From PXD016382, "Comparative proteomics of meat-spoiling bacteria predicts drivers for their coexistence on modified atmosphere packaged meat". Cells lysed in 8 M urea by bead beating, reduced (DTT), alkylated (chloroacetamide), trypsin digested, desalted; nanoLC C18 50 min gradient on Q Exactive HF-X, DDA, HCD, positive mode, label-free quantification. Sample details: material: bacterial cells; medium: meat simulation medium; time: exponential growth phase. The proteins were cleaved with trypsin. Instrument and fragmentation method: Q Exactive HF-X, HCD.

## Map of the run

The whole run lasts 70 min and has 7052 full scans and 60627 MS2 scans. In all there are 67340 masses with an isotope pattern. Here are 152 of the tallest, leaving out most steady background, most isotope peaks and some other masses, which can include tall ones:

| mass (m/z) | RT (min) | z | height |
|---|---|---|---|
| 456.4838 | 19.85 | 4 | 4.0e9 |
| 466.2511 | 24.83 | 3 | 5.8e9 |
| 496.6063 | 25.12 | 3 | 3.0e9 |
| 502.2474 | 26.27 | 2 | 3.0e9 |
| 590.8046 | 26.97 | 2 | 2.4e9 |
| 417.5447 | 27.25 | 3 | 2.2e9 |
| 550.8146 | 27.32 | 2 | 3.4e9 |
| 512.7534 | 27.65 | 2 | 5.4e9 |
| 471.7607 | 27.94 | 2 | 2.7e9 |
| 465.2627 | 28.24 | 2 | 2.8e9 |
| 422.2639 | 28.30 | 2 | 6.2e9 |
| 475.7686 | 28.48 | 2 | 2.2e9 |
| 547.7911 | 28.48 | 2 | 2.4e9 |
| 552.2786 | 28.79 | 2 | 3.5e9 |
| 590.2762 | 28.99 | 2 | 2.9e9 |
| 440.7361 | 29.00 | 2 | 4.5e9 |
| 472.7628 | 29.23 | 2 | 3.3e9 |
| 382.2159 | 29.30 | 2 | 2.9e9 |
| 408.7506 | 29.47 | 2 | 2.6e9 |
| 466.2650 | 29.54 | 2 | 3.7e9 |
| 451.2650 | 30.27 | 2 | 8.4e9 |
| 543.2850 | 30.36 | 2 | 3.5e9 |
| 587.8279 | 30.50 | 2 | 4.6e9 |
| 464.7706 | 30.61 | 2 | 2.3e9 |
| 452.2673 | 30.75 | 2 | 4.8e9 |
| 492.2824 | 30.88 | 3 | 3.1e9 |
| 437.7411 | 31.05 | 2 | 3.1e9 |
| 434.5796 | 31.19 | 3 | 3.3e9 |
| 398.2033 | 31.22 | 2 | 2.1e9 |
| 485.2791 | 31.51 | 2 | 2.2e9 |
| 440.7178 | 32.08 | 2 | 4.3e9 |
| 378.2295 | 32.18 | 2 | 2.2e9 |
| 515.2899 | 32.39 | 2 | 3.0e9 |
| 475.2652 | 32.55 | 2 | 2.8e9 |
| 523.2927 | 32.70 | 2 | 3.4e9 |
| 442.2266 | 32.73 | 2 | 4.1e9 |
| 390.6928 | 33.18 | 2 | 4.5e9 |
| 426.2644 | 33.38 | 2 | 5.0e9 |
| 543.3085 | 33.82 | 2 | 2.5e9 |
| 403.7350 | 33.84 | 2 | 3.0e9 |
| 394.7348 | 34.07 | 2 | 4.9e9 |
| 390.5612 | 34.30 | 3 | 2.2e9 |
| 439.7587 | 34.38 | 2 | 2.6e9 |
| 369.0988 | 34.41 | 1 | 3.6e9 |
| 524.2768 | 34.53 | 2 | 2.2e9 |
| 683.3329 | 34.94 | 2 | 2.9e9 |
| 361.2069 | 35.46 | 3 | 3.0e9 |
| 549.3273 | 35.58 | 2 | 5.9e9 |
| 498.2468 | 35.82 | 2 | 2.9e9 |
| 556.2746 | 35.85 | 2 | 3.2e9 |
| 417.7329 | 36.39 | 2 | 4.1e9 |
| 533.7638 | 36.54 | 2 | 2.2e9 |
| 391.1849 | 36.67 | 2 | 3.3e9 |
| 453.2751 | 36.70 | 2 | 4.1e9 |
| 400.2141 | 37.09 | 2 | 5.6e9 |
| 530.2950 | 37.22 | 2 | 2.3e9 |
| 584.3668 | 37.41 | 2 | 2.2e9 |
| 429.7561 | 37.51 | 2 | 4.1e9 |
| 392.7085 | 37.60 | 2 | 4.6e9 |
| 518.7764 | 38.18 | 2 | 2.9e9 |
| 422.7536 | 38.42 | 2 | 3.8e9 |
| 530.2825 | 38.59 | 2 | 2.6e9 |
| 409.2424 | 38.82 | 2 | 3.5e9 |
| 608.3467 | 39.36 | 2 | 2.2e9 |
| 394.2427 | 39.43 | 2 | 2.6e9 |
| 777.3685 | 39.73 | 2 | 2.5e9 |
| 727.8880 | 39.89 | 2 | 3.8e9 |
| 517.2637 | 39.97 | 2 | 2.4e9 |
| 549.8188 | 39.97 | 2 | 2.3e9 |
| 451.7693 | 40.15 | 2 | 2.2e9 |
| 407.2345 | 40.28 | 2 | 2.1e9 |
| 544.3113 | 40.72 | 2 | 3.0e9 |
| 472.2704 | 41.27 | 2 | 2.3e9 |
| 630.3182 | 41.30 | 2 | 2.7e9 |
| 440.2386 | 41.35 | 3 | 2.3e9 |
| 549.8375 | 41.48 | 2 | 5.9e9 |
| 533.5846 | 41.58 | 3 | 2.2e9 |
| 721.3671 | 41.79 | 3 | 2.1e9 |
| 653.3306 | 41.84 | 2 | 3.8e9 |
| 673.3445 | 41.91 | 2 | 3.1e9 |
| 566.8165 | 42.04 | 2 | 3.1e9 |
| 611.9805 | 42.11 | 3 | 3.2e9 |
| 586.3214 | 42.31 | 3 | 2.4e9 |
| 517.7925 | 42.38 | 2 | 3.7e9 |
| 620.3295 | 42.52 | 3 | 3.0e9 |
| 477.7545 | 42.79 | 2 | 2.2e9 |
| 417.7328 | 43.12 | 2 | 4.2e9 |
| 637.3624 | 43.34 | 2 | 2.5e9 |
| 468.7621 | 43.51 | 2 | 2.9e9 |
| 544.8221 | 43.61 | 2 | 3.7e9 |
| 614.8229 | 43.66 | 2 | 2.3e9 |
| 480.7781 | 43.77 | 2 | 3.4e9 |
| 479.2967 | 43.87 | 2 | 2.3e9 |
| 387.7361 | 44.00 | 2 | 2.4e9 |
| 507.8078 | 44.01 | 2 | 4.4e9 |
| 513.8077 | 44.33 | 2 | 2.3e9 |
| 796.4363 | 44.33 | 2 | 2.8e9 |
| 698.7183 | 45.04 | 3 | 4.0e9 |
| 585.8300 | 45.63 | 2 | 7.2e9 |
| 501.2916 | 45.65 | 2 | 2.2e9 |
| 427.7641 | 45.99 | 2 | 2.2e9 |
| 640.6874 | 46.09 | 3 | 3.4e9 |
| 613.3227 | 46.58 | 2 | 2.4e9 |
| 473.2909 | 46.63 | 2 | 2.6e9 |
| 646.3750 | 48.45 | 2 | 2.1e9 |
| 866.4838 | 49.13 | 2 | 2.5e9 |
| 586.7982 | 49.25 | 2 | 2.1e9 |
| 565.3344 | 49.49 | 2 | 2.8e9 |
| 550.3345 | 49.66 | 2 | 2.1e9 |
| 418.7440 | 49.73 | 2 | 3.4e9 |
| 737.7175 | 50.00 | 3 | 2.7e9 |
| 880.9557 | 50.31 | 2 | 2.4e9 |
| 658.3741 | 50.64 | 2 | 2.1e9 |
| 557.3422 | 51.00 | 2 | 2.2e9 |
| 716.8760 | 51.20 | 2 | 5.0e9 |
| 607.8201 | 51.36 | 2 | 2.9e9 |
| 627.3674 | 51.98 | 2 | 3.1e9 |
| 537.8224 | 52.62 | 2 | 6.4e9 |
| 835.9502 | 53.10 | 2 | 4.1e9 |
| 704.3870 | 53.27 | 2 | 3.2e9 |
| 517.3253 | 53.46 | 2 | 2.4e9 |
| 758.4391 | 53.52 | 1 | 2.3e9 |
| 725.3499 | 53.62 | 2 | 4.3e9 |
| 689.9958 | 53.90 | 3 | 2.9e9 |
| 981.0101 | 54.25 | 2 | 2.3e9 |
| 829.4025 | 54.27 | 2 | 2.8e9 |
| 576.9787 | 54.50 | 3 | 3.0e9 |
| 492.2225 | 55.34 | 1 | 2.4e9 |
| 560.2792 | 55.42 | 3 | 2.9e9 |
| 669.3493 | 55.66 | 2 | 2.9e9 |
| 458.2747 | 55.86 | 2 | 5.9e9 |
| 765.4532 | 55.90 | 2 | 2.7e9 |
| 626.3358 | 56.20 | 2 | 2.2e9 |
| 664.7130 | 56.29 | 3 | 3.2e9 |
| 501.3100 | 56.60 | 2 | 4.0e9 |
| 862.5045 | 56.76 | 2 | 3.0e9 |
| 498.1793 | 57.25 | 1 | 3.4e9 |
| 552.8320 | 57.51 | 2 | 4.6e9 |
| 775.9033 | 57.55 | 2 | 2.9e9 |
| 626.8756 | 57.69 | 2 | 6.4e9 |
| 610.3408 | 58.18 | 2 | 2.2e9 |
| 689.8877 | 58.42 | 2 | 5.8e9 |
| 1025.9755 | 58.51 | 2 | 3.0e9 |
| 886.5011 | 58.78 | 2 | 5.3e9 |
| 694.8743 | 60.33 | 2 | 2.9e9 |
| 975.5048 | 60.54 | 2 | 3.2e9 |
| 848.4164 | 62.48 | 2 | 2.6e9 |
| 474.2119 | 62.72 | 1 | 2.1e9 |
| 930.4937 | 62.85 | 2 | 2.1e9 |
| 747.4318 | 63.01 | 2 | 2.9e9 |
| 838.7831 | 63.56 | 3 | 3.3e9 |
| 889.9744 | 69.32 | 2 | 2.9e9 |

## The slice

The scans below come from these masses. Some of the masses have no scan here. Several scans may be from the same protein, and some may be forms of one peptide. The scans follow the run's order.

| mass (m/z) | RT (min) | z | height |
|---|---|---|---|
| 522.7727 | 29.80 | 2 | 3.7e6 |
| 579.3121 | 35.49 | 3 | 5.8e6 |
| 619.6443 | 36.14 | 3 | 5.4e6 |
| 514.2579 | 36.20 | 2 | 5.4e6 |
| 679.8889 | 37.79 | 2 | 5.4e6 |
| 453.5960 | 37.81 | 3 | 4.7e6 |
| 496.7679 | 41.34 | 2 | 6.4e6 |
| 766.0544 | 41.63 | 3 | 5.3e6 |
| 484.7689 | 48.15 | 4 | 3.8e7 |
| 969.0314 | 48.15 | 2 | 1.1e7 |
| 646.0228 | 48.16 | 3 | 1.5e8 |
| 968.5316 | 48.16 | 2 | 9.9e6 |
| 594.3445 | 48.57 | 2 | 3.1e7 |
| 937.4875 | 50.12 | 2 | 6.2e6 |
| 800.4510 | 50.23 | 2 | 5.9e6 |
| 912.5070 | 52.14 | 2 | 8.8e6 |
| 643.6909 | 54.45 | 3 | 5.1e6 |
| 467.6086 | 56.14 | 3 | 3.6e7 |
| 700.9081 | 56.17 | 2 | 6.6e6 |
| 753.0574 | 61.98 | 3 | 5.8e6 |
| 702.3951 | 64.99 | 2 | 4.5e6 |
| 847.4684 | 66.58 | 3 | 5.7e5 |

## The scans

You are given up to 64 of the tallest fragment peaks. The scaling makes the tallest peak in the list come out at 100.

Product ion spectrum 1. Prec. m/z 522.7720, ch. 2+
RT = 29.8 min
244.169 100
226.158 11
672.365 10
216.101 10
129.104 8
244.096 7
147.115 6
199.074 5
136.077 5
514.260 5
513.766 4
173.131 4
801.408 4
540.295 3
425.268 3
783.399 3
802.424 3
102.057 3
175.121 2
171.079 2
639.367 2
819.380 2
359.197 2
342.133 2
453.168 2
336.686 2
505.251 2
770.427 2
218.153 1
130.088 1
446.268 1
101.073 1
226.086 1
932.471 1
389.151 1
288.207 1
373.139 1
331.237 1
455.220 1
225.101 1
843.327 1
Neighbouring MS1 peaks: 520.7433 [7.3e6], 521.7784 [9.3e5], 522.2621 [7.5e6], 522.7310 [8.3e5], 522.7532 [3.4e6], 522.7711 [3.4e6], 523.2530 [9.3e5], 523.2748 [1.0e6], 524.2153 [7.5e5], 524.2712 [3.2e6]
Peak annotations: {"175.12": "y1 +R", "288.21": "y2 +I", "425.27": "y3 +H", "540.30": "y4 +D", "639.37": "y5 +V", "802.42": "y6 +Y", "505.25": "b4", "225.10": "b2-H2O", "226.09": "b2-NH3", "389.15": "b3-NH3", "101.07": "a1", "513.77": "precursor-H2O++", "514.26": "precursor-NH3++", "136.08": "imm(Y)"}
Plausible peptides:
#1 QNYVDHIR | 0.90
Source protein: AAA family ATPase (KII88_00785, A0AB35FWG1)

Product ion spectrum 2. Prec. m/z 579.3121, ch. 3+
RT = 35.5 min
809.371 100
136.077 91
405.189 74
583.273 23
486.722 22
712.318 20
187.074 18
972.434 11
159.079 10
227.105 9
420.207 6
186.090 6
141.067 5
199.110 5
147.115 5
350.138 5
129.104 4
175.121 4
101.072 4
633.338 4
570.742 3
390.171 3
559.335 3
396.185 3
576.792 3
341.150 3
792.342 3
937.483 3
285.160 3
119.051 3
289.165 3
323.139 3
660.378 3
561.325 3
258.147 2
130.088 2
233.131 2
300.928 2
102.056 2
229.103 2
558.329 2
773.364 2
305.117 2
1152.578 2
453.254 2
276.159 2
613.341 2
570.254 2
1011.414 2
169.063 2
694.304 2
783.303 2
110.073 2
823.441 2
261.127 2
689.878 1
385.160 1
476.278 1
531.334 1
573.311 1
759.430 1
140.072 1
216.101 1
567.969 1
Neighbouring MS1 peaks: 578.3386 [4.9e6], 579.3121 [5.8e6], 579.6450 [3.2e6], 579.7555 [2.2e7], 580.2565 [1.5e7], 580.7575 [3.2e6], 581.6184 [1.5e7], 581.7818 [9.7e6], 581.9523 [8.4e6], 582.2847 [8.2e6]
Peak annotations: {"147.12": "y1 +K", "531.33": "y4 +EVR", "660.38": "y5 +E", "823.44": "y6 +Y", "937.48": "y7 +N", "1152.58": "y9 +SQ", "576.79": "y9++", "633.34": "y10++ +I", "689.88": "y11++ +I", "129.10": "y1-H2O", "130.09": "y1-NH3", "341.15": "b3-NH3", "453.25": "b4-H2O", "101.07": "a1", "573.31": "precursor-H2O+++", "102.06": "imm(E)", "136.08": "imm(Y)"}
Plausible peptides:
#1 QTQIISQNYEEVRK | 0.50
#2 QTQILSQNYEEVRK | 0.50
Source protein: AAA family ATPase (KII88_00785, A0AB35FWG1)
Likely also present: GEYPEYMNR (2+), giving y1 175.12, b2 187.07, y2 289.17, b3 350.14, y3 420.21, y4 583.27, y5 712.32, y6 809.37, y7 972.43

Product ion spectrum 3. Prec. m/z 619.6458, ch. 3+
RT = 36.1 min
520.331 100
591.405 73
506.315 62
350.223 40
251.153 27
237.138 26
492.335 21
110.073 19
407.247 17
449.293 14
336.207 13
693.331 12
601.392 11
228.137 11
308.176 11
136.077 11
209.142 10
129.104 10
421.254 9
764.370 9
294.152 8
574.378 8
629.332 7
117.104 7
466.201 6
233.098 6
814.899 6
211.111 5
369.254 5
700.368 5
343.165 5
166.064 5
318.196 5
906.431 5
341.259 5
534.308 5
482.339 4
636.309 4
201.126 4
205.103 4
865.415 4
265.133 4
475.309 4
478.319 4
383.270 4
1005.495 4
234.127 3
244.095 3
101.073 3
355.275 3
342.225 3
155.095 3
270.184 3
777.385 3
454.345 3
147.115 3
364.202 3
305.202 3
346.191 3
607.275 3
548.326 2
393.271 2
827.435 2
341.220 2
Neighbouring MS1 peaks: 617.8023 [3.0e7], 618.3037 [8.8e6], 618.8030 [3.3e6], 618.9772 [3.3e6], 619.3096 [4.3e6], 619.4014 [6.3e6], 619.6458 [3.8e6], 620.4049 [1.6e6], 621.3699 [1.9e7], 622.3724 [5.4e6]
Peak annotations: no assignments
Plausible peptides: no peptide assigned

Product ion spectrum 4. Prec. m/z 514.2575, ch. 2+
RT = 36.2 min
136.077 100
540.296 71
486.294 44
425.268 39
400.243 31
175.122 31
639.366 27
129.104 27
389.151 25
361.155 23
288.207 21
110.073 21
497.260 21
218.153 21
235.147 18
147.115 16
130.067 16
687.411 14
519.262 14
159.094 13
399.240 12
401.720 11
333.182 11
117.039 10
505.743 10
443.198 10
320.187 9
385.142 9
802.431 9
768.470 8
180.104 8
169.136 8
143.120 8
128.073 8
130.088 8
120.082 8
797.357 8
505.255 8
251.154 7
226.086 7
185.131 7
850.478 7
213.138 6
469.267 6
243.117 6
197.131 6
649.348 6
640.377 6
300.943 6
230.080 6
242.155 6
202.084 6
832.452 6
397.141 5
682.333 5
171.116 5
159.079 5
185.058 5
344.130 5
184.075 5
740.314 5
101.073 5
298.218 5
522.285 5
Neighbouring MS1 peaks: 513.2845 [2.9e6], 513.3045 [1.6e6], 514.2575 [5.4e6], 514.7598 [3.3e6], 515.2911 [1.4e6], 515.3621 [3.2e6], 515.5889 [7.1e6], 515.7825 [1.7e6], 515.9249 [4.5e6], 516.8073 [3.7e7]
Compared with scan 1, the neutral mass is about 17.03 Da lighter. The peaks in common include scan 1's y1, y2, y3, y4, y5 and y6.
Peak annotations: {"175.12": "y1 +R", "288.21": "y2 +I", "425.27": "y3 +H", "540.30": "y4 +D", "639.37": "y5 +V", "320.19": "y5++", "802.43": "y6 +Y", "401.72": "y6++", "226.09": "b2 +(-17.03)-QN", "389.15": "b3 +Y", "740.31": "b6 +VDH", "522.29": "y4-H2O", "361.16": "a3", "505.26": "precursor-H2O++", "505.74": "precursor-NH3++", "251.15": "int. HI", "101.07": "imm(Q)", "110.07": "imm(H)", "136.08": "imm(Y)"}
Plausible peptides:
#1 (-17.03)-QNYVDHIR | 0.99
Source protein: AAA family ATPase (KII88_00785, A0AB35FWG1)

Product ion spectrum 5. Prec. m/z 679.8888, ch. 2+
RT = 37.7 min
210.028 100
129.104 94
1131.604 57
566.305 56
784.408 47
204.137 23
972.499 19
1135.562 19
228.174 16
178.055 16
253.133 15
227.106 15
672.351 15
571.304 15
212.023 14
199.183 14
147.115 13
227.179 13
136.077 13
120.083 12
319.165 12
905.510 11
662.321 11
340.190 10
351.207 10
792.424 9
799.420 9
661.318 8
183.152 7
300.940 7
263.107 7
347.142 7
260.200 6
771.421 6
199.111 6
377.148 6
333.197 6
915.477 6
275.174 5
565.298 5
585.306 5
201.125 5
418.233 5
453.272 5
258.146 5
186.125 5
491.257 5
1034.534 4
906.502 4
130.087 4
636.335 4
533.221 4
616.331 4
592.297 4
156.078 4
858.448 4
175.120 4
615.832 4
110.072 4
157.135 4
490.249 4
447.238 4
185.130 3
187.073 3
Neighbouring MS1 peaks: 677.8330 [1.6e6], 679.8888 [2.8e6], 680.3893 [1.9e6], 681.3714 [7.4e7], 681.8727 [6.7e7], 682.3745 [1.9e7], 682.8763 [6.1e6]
Peak annotations: {"147.12": "y1 +K", "275.17": "y2 +Q", "592.30": "y5 +STE", "792.42": "y7 +LS", "905.51": "y8 +L", "1034.53": "y9 +E", "1131.60": "y10 +P", "566.31": "y10++", "615.83": "y11++ +V", "228.17": "b2 +KV", "129.10": "y1-H2O", "130.09": "y1-NH3", "258.15": "y2-NH3", "661.32": "y6-H2O", "662.32": "y6-NH3", "340.19": "int. PEL", "616.33": "y11++ isotope"}
Plausible peptides:
#1 KVPELLSSTEQK | 0.99
Source protein: AAA family ATPase (KII88_00785, A0AB35FWG1)

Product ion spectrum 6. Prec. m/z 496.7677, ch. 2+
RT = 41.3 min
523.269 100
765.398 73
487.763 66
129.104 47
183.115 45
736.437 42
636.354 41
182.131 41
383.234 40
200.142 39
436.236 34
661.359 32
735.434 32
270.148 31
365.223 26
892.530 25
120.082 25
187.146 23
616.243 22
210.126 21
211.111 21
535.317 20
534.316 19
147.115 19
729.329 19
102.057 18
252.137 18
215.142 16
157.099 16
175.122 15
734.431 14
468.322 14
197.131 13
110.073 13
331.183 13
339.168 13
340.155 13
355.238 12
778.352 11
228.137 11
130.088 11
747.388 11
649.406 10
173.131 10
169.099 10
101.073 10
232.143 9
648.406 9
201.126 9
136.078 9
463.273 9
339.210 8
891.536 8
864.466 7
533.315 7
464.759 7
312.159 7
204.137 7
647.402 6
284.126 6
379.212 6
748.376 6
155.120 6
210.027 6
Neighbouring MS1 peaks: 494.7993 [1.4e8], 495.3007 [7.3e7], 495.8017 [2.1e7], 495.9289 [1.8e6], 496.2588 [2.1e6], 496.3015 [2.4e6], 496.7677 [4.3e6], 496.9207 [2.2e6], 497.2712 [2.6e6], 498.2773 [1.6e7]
Peak annotations: {"175.12": "y1 +R", "232.14": "y2 +G", "379.21": "y3 +F", "436.24": "y4 +G", "523.27": "y5 +S", "636.35": "y6 +I", "765.40": "y7 +E", "864.47": "y8 +V", "228.14": "b2 +QV", "747.39": "y7-H2O", "748.38": "y7-NH3", "210.13": "b2-H2O", "211.11": "b2-NH3", "339.17": "b3-H2O", "340.16": "b3-NH3", "101.07": "a1", "200.14": "a2", "487.76": "precursor-H2O++", "102.06": "imm(E)", "120.08": "imm(F)"}
Plausible peptides:
#1 QVEISGFGR | 0.99
Source protein: AAA family ATPase (KII88_00785, A0AB35FWG1)

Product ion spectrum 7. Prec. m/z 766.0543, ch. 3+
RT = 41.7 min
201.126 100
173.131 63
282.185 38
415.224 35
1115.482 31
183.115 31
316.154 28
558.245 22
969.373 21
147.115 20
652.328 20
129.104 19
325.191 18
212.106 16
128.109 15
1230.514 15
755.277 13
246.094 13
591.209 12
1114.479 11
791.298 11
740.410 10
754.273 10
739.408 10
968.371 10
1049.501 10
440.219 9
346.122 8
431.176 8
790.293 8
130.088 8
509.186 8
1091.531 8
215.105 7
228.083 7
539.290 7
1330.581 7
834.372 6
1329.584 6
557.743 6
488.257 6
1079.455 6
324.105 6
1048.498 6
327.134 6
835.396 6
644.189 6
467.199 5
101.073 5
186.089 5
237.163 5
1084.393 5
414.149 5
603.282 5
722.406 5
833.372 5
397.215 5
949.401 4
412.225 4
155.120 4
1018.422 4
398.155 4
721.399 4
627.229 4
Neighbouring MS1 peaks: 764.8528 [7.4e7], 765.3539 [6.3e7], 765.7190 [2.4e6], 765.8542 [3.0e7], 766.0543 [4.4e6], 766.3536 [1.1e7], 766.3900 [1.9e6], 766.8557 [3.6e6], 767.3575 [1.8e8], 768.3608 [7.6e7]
Peak annotations: {"147.12": "y1 +K", "835.40": "b7", "1091.53": "b9 +QQ", "129.10": "y1-H2O", "130.09": "y1-NH3", "101.07": "a1"}
Plausible peptides:
#1 QHQEQLAQQLSDQQNMLQK picked at isotope +1 | 0.40
#2 IDEPTLQMTFRQNDSPFAGK picked at isotope +1 | 0.15
Source protein: AAA family ATPase (KII88_00785, A0AB35FWG1), if the peptide is right

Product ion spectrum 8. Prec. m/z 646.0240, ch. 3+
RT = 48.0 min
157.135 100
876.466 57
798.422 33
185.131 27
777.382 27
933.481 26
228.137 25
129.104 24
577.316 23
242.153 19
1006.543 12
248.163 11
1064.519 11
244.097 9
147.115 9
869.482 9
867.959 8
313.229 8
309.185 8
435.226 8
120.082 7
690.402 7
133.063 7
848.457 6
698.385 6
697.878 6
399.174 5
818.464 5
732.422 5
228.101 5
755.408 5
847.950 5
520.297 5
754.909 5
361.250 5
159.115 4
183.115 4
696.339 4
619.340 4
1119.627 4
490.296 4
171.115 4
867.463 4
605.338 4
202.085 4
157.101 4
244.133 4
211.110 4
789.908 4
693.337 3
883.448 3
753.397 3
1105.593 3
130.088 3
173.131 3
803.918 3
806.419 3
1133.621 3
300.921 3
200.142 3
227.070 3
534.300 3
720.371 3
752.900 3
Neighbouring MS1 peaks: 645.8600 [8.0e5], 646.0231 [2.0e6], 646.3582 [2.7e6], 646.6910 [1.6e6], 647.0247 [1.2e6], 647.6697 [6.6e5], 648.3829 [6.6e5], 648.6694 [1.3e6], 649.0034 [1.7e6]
Peak annotations: {"147.12": "y1 +K", "248.16": "y2 +T", "361.25": "y3 +L", "490.30": "y4 +E", "619.34": "y5 +E", "732.42": "y6 +L", "869.48": "y7 +H", "1006.54": "y8 +H", "1119.63": "y9 +I", "697.88": "y11++ +FQ", "754.91": "y12++ +N", "798.42": "y13++ +S", "847.95": "y14++ +V", "876.47": "y15++ +G", "185.13": "b2 +AI", "242.15": "b3 +G", "129.10": "y1-H2O", "130.09": "y1-NH3", "789.91": "y13-NH3++", "867.46": "y15-H2O++", "867.96": "y15-NH3++", "157.14": "a2", "157.10": "int. GV", "171.12": "int. IG", "202.09": "int. SN", "244.13": "int. GVS", "120.08": "imm(F)", "698.39": "y11++ isotope", "755.41": "y12++ isotope", "848.46": "y14++ isotope"}
Plausible peptides:
#1 AIGVSNFQIHHLEELTK | 0.99
Source protein: Aldo/keto reductase (KII88_05020, A0AB35FZR9)

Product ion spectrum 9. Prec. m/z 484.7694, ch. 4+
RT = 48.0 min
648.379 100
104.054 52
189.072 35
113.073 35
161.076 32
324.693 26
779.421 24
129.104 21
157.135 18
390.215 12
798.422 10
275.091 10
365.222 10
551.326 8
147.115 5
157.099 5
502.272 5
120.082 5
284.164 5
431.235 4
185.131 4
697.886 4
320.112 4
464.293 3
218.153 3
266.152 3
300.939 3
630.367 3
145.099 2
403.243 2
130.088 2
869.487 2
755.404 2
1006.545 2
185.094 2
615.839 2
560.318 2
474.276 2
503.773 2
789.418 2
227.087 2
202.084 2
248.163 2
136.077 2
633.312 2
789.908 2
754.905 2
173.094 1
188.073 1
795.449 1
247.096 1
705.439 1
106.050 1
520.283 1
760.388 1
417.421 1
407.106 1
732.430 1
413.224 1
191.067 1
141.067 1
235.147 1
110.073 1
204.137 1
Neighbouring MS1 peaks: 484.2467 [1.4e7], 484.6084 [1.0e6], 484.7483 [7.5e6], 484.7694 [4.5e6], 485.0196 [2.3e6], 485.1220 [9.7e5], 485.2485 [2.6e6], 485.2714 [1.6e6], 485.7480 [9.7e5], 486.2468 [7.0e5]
The same neutral mass as scan 8, at another charge and at about the same time. The peaks in common include scan 8's y1, y2, y6, y7, y8, y11++, y12++ and y13++.
Peak annotations: {"147.12": "y1 +K", "248.16": "y2 +T", "732.43": "y6", "869.49": "y7 +H", "1006.55": "y8 +H", "503.77": "y8++", "560.32": "y9++ +I", "697.89": "y11++ +FQ", "754.91": "y12++ +N", "798.42": "y13++ +S", "185.13": "b2 +AI", "129.10": "y1-H2O", "130.09": "y1-NH3", "615.84": "y10-NH3++", "789.42": "y13-H2O++", "789.91": "y13-NH3++", "157.14": "a2", "110.07": "imm(H)", "120.08": "imm(F)", "755.40": "y12++ isotope"}
Plausible peptides:
#1 AIGVSNFQIHHLEELTK | 0.90
Source protein: Aldo/keto reductase (KII88_05020, A0AB35FZR9)

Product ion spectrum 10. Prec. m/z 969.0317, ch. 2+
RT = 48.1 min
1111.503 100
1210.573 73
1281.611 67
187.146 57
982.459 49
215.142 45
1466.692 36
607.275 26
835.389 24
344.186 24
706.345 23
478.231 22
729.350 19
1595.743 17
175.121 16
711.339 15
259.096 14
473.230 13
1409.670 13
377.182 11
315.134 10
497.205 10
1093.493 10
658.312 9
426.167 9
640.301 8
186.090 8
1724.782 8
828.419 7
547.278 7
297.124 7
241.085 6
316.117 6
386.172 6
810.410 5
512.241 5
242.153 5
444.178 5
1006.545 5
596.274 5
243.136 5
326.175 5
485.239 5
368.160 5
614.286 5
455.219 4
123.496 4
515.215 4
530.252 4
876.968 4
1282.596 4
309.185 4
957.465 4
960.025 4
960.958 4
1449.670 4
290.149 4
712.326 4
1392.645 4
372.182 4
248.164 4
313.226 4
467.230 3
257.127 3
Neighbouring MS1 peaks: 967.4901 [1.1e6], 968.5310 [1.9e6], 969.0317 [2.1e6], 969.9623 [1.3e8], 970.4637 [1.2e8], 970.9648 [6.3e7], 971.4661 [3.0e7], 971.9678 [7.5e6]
Peak annotations: no assignments
Plausible peptides: unidentified

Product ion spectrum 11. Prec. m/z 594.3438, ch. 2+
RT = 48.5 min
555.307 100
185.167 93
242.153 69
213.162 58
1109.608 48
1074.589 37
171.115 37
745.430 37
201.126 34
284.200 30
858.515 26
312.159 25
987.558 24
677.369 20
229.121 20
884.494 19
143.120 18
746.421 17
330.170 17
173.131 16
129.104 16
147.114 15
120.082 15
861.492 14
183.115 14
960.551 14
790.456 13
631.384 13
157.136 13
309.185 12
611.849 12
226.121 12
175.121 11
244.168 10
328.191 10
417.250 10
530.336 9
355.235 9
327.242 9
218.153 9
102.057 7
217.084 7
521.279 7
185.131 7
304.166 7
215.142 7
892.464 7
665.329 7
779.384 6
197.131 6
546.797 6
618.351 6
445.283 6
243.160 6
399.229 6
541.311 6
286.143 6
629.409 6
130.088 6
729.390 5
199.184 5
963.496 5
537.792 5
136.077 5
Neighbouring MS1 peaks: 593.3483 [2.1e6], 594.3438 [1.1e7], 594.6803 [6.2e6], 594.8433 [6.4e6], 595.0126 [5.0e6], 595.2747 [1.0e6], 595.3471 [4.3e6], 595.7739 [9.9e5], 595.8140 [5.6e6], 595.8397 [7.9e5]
Peak annotations: {"175.12": "y1 +R", "304.17": "y2 +E", "417.25": "y3 +I", "530.34": "y4 +L", "631.38": "y5 +T", "745.43": "y6 +N", "858.52": "y7 +L", "987.56": "y8 +E", "1074.59": "y9 +S", "201.13": "b2 +IS", "330.17": "b3 +E", "183.12": "b2-H2O", "312.16": "b3-H2O", "173.13": "a2", "102.06": "imm(E)"}
Plausible peptides:
#1 ISELNTLIER | 0.99
Source protein: AAA family ATPase (KII88_00785, A0AB35FWG1)
Likely also present: LDVALGVGGYPK (2+), giving y1 147.11, b2 229.12, y2 244.17, b3 328.19, b4 399.23, y5 521.28, y7 677.37, y8 790.46, y9 861.49

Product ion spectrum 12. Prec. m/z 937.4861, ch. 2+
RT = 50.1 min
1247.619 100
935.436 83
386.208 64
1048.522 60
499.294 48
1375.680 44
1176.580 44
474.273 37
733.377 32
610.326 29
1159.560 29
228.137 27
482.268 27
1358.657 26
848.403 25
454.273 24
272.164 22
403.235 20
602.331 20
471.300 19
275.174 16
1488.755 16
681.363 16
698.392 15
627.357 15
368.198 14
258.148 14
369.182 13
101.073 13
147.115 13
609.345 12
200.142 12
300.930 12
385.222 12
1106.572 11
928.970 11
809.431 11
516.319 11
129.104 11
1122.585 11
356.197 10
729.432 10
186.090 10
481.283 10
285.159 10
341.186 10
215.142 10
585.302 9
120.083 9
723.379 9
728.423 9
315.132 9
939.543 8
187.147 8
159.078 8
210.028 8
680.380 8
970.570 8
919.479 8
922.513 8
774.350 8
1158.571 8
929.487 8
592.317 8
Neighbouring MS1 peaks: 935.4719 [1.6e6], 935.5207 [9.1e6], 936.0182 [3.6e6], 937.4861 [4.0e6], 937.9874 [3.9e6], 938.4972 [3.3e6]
Peak annotations: {"147.12": "y1 +K", "275.17": "y2 +Q", "403.24": "y3 +Q", "474.27": "y4 +A", "602.33": "y5 +Q", "733.38": "y6 +M", "848.40": "y7 +D", "935.44": "y8 +S", "1048.52": "y9 +L", "1176.58": "y10 +Q", "1247.62": "y11 +A", "1375.68": "y12 +Q", "1488.76": "y13 +L", "159.08": "b2 +TG", "272.16": "b3 +L", "386.21": "b4 +N", "499.29": "b5 +L", "627.36": "b6 +Q", "698.39": "b7 +A", "939.54": "b9 +QL", "129.10": "y1-H2O", "258.15": "y2-NH3", "385.22": "y3-H2O", "585.30": "y5-NH3", "1158.57": "y10-H2O", "1159.56": "y10-NH3", "1358.66": "y12-NH3", "368.20": "b4-H2O", "369.18": "b4-NH3", "481.28": "b5-H2O", "482.27": "b5-NH3", "609.35": "b6-H2O", "610.33": "b6-NH3", "680.38": "b7-H2O", "681.36": "b7-NH3", "809.43": "b8-NH3", "922.51": "b9-NH3", "471.30": "a5", "928.97": "precursor-NH3++", "200.14": "int. LN-CO", "228.14": "int. LN", "285.16": "int. GLN", "356.20": "int. NLQ", "101.07": "imm(Q)"}
Plausible peptides:
#1 TGLNLQAQLSDMQAQQK | 0.99
Source protein: AAA family ATPase (KII88_00785, A0AB35FWG1)

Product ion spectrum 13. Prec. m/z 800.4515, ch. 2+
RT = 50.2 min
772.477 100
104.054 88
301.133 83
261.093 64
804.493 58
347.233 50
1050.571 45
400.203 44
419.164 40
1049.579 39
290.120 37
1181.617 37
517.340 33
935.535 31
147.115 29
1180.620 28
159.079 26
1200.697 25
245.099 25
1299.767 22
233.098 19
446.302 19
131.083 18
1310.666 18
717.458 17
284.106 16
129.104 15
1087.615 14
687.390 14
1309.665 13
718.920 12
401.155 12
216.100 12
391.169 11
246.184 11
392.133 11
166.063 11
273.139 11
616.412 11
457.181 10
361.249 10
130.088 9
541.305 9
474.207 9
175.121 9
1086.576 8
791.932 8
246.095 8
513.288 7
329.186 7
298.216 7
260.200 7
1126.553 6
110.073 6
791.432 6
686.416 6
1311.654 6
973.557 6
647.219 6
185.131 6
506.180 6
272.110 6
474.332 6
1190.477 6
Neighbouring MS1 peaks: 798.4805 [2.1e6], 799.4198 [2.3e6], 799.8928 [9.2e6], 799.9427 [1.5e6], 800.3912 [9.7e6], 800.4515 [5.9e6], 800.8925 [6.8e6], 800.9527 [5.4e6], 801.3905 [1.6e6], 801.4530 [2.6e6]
Peak annotations: {"147.12": "y1 +K", "260.20": "y2 +L", "361.25": "y3 +T", "474.33": "y4 +L", "1087.62": "y9", "1200.70": "y10 +L", "1299.77": "y11 +V", "718.92": "y12++ +H", "301.13": "b2 +YH", "400.20": "b3 +V", "513.29": "b4 +L", "129.10": "y1-H2O", "130.09": "y1-NH3", "273.14": "a2", "791.93": "precursor-NH3++", "110.07": "imm(H)"}
Plausible peptides:
#1 YHVLNEQELLTLK | 0.99
Source protein: AAA family ATPase (KII88_00785, A0AB35FWG1)
Likely also present: SAMEMNMSTVAVTVK (2+), giving b2 159.08, y2 246.18, b3 290.12, y3 347.23, b4 419.16, y4 446.30, y5 517.34, y6 616.41, y7 717.46, y8 804.49, y9 935.54, y10 1049.58, y11 1180.62, y12 1309.67

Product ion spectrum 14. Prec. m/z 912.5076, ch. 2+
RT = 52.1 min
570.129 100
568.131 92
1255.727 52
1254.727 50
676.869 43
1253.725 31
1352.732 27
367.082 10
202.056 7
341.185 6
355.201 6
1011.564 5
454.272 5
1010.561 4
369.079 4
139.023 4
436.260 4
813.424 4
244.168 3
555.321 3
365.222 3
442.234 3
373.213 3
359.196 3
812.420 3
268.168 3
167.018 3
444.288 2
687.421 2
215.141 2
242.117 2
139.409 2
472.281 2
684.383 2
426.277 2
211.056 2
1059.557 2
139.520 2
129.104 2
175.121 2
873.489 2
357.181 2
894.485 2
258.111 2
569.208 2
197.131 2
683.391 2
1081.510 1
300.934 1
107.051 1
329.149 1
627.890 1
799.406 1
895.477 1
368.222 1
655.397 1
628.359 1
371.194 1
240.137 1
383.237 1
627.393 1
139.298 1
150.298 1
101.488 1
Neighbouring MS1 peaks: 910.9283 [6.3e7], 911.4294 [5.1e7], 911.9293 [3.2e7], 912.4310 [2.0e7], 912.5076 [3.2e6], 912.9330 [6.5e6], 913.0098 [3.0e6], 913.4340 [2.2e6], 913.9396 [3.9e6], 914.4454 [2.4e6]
Peak annotations: {"175.12": "y1 +R", "687.42": "y6", "873.49": "y8 +AD", "1059.56": "y10 +AD", "1352.73": "y13 +PPV", "676.87": "y13++", "215.14": "b2 +IT", "373.21": "b4 +AS", "472.28": "b5 +V", "197.13": "b2-H2O", "268.17": "b3-H2O", "355.20": "b4-H2O", "454.27": "b5-H2O", "444.29": "a5"}
Plausible peptides:
#1 ITASVPPVADADIASLQR | 0.90
Source protein: AAA family ATPase (KII88_00785, A0AB35FWG1)

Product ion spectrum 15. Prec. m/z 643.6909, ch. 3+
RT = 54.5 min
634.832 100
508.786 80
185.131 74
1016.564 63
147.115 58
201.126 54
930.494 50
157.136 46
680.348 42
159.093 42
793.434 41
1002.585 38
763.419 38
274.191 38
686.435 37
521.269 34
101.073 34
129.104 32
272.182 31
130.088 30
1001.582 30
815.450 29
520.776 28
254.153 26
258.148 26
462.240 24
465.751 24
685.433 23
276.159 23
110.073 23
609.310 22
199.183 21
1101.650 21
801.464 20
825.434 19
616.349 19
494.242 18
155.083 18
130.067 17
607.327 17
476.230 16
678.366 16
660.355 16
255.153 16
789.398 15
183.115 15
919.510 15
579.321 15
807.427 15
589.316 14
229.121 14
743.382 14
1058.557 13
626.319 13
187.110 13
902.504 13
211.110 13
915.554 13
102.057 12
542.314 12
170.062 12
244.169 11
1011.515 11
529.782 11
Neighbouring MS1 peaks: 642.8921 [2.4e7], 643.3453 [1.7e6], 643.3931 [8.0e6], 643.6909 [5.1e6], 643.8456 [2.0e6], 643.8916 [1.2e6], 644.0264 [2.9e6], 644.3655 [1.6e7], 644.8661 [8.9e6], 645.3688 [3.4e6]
Peak annotations: {"147.12": "y1 +K", "244.17": "y2 +P", "815.45": "y14++", "129.10": "y1-H2O", "130.09": "y1-NH3", "159.09": "imm(W)"}
Plausible peptides:
#1 WIDQALQLATQNRFPK | 0.60
Source protein: AAA family ATPase (KII88_00785, A0AB35FWG1), if the peptide is right

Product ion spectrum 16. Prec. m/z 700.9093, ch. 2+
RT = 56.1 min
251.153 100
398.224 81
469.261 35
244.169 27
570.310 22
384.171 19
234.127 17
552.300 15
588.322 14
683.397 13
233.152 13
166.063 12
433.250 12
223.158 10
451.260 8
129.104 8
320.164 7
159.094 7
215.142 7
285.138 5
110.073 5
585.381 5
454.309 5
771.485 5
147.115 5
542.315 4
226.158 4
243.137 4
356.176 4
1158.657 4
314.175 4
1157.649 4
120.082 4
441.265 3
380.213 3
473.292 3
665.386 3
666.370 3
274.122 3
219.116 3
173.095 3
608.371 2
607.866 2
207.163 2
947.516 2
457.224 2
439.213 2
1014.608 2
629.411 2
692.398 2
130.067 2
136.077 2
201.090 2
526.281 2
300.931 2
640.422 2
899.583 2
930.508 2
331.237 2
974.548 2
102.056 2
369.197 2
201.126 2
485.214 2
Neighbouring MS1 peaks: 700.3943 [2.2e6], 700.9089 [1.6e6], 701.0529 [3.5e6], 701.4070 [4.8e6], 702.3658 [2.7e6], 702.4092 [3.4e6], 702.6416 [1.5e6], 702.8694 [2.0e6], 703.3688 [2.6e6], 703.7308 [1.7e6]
Peak annotations: {"147.12": "y1 +K", "244.17": "y2 +P", "454.31": "y4 +PL", "771.49": "y7 +GFL", "899.58": "y8 +K", "1014.61": "y9 +D", "607.87": "y11++ +SL", "274.12": "b2 +WS", "947.52": "b8", "1157.65": "b10 +PL", "129.10": "y1-H2O", "226.16": "y2-H2O", "369.20": "b3-H2O", "692.40": "precursor-NH3++", "120.08": "imm(F)", "159.09": "imm(W)", "608.37": "y11++ isotope", "1158.66": "b10 isotope"}
Plausible peptides:
#1 WSLDKGFLPLPK | 0.99
Source protein: Aldo/keto reductase (KII88_05020, A0AB35FZR9)

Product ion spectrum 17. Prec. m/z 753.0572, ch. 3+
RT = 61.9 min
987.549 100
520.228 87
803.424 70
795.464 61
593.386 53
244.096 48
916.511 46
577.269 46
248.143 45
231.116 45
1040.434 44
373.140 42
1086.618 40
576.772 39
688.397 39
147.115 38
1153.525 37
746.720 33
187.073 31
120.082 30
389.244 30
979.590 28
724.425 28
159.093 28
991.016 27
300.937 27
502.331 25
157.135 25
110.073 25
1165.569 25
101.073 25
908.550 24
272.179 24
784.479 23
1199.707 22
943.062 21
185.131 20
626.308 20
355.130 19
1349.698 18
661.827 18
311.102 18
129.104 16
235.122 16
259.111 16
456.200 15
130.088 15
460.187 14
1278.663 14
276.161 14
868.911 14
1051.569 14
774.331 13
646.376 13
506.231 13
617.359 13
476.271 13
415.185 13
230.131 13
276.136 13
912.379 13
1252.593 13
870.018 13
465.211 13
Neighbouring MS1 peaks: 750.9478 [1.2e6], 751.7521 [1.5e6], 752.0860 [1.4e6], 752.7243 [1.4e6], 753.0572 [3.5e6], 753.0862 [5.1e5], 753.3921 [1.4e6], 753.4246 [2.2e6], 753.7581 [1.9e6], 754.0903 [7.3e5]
Peak annotations: {"147.12": "y1 +K", "276.16": "y2 +E", "389.24": "y3 +L", "502.33": "y4 +I", "617.36": "y5 +D", "688.40": "y6 +A", "803.42": "y7 +D", "916.51": "y8 +L", "987.55": "y9 +A", "1086.62": "y10 +V", "1199.71": "y11 +L", "991.02": "y17++", "276.14": "b2 +QF", "129.10": "y1-H2O", "130.09": "y1-NH3", "259.11": "b2-NH3", "460.19": "b4-H2O", "774.33": "b6-H2O", "912.38": "b7-NH3", "456.20": "b7-H2O++", "1040.43": "b8-NH3", "520.23": "b8-H2O++", "1153.53": "b9-NH3", "576.77": "b9-H2O++", "577.27": "b9-NH3++", "1252.59": "b10-NH3", "626.31": "b10-H2O++", "661.83": "b11-H2O++", "868.91": "b15-H2O++", "101.07": "a1", "248.14": "a2", "746.72": "precursor-H2O+++", "157.14": "int. AL-CO", "185.13": "int. AL", "187.07": "int. DA", "415.19": "int. LDAD", "110.07": "imm(H)", "120.08": "imm(F)", "159.09": "imm(W)"}
Plausible peptides:
#1 QFSDWQHQLVALDADILEK picked at isotope +1 | 0.65
#2 QFSDWQHQLVAIDADILEK picked at isotope +1 | 0.35
Source protein: AAA family ATPase (KII88_00785, A0AB35FWG1)

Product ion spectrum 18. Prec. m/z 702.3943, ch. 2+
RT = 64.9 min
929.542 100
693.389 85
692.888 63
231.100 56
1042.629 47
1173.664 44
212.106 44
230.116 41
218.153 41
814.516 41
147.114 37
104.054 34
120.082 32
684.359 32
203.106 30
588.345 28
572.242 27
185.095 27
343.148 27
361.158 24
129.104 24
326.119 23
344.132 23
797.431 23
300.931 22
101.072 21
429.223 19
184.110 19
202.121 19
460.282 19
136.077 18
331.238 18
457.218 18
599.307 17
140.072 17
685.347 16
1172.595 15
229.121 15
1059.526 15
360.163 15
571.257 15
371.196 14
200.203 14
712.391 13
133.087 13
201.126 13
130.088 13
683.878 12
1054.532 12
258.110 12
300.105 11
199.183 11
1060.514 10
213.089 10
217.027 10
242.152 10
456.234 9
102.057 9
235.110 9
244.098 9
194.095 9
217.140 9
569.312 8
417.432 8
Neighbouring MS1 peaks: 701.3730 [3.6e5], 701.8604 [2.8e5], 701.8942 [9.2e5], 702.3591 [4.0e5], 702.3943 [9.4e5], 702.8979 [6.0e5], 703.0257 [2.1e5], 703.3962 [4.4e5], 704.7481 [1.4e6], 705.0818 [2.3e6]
Peak annotations: {"147.11": "y1 +K", "218.15": "y2 +A", "331.24": "y3 +I", "460.28": "y4 +E", "588.35": "y5 +Q", "814.52": "y7 +IL", "929.54": "y8 +D", "1042.63": "y9 +I", "1173.66": "y10 +M", "230.12": "b2 +QT", "361.16": "b3 +M", "129.10": "y1-H2O", "130.09": "y1-NH3", "201.13": "y2-NH3", "212.11": "b2-H2O", "213.09": "b2-NH3", "343.15": "b3-H2O", "344.13": "b3-NH3", "456.23": "b4-H2O", "457.22": "b4-NH3", "571.26": "b5-H2O", "572.24": "b5-NH3", "797.43": "b7-H2O", "1054.53": "b9-H2O", "101.07": "a1", "202.12": "a2", "692.89": "precursor-H2O++", "229.12": "int. ID", "242.15": "int. LQ", "258.11": "int. QE", "360.16": "int. MID", "371.20": "int. LQE", "102.06": "imm(E)", "104.05": "imm(M)", "693.39": "precursor-H2O++ isotope"}
Plausible peptides:
#1 QTMIDILQEIAK picked at isotope +1 | 0.99
Source protein: AAA family ATPase (KII88_00785, A0AB35FWG1)

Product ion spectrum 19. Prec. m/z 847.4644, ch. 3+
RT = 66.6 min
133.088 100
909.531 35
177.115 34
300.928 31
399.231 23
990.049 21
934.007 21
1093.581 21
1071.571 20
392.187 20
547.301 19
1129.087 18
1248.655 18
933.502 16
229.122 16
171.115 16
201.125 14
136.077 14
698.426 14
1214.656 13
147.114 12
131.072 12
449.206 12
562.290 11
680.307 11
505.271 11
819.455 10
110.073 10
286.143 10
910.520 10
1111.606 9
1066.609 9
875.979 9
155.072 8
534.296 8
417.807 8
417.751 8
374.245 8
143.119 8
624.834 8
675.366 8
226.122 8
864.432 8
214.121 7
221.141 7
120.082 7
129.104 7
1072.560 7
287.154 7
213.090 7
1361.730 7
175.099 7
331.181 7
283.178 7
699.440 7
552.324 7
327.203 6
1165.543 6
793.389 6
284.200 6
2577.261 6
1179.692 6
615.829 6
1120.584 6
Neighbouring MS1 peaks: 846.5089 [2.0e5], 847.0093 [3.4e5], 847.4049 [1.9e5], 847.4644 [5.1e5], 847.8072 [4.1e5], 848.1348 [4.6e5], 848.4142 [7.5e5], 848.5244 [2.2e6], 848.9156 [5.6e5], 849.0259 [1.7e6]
Peak annotations: {"147.11": "y1 +K", "374.25": "y3 +QV", "698.43": "y7", "909.53": "y9 +PN", "1111.61": "y10 +W(+15.99)", "1248.66": "y11 +H", "624.83": "y11++", "1361.73": "y12 +I", "819.46": "y14++ +YL", "875.98": "y15++ +L", "933.50": "y16++ +D", "990.05": "y17++ +L", "1071.57": "y18++ +Y", "1129.09": "y19++ +D", "171.12": "b2 +LG", "284.20": "b3 +L", "399.23": "b4 +D", "562.29": "b5 +Y", "675.37": "b6 +L", "129.10": "y1-H2O", "1120.58": "y19-NH3++", "143.12": "a2", "534.30": "a5", "226.12": "int. PAG", "286.14": "int. GLD", "327.20": "int. VQV", "392.19": "int. LDY", "449.21": "int. GLDY", "505.27": "int. LDYL", "110.07": "imm(H)", "136.08": "imm(Y)", "934.01": "y16++ isotope"}
Plausible peptides:
#1 LGLDYLDLYLIHW(+15.99)PNPAGVQVK | 0.90
Source protein: Aldo/keto reductase (KII88_05020, A0AB35FZR9)

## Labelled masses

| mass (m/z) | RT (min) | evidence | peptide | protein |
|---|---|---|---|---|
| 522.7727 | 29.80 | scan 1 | QNYVDHIR | AAA family ATPase (A0AB35FWG1) |
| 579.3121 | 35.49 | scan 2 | QTQIISQNYEEVRK (I or L uncertain) | AAA family ATPase (A0AB35FWG1) |
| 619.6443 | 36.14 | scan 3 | not assigned | - |
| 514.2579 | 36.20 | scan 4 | (-17.03)-QNYVDHIR | AAA family ATPase (A0AB35FWG1) |
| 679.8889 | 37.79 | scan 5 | KVPELLSSTEQK | AAA family ATPase (A0AB35FWG1) |
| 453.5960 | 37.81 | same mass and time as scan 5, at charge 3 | KVPELLSSTEQK | AAA family ATPase (A0AB35FWG1) |
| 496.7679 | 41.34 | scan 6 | QVEISGFGR | AAA family ATPase (A0AB35FWG1) |
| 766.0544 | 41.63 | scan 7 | QHQEQLAQQLSDQQNMLQK picked at isotope +1 (only a guess) | AAA family ATPase (A0AB35FWG1), if the peptide is right |
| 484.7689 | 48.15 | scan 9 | AIGVSNFQIHHLEELTK | Aldo/keto reductase (A0AB35FZR9) |
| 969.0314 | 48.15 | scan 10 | not assigned | - |
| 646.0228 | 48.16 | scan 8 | AIGVSNFQIHHLEELTK | Aldo/keto reductase (A0AB35FZR9) |
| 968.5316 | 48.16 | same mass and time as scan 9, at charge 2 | AIGVSNFQIHHLEELTK | Aldo/keto reductase (A0AB35FZR9) |
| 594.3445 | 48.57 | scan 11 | ISELNTLIER | AAA family ATPase (A0AB35FWG1) |
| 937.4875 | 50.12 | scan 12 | TGLNLQAQLSDMQAQQK | AAA family ATPase (A0AB35FWG1) |
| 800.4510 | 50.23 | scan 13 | YHVLNEQELLTLK | AAA family ATPase (A0AB35FWG1) |
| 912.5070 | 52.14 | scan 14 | ITASVPPVADADIASLQR | AAA family ATPase (A0AB35FWG1) |
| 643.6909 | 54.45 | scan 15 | WIDQALQLATQNRFPK (uncertain) | AAA family ATPase (A0AB35FWG1), if the peptide is right |
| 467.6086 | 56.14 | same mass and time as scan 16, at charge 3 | WSLDKGFLPLPK | Aldo/keto reductase (A0AB35FZR9) |
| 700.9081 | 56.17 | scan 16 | WSLDKGFLPLPK | Aldo/keto reductase (A0AB35FZR9) |
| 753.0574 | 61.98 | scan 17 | QFSDWQHQLVALDADILEK picked at isotope +1 (I or L uncertain) | AAA family ATPase (A0AB35FWG1) |
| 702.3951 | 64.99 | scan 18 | QTMIDILQEIAK picked at isotope +1 | AAA family ATPase (A0AB35FWG1) |
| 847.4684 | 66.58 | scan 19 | LGLDYLDLYLIHW(+15.99)PNPAGVQVK | Aldo/keto reductase (A0AB35FZR9) |

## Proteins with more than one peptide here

- Scans 1, 2, 4, 5, 6, 11, 12, 13, 14, 17 and 18: 10 peptides of AAA family ATPase (KII88_00785, A0AB35FWG1). These scans cover residues 5-13, 219-232, 260-277, 289-298, 350-361, 436-454, 535-555, 601-617 and 755-766 of its 788 residues. Scans 7 and 15 may belong here too.
- Scans 8, 9, 16 and 19: 3 peptides of Aldo/keto reductase (KII88_05020, A0AB35FZR9). These scans cover residues 99-120, 147-163 and 231-242 of its 286 residues.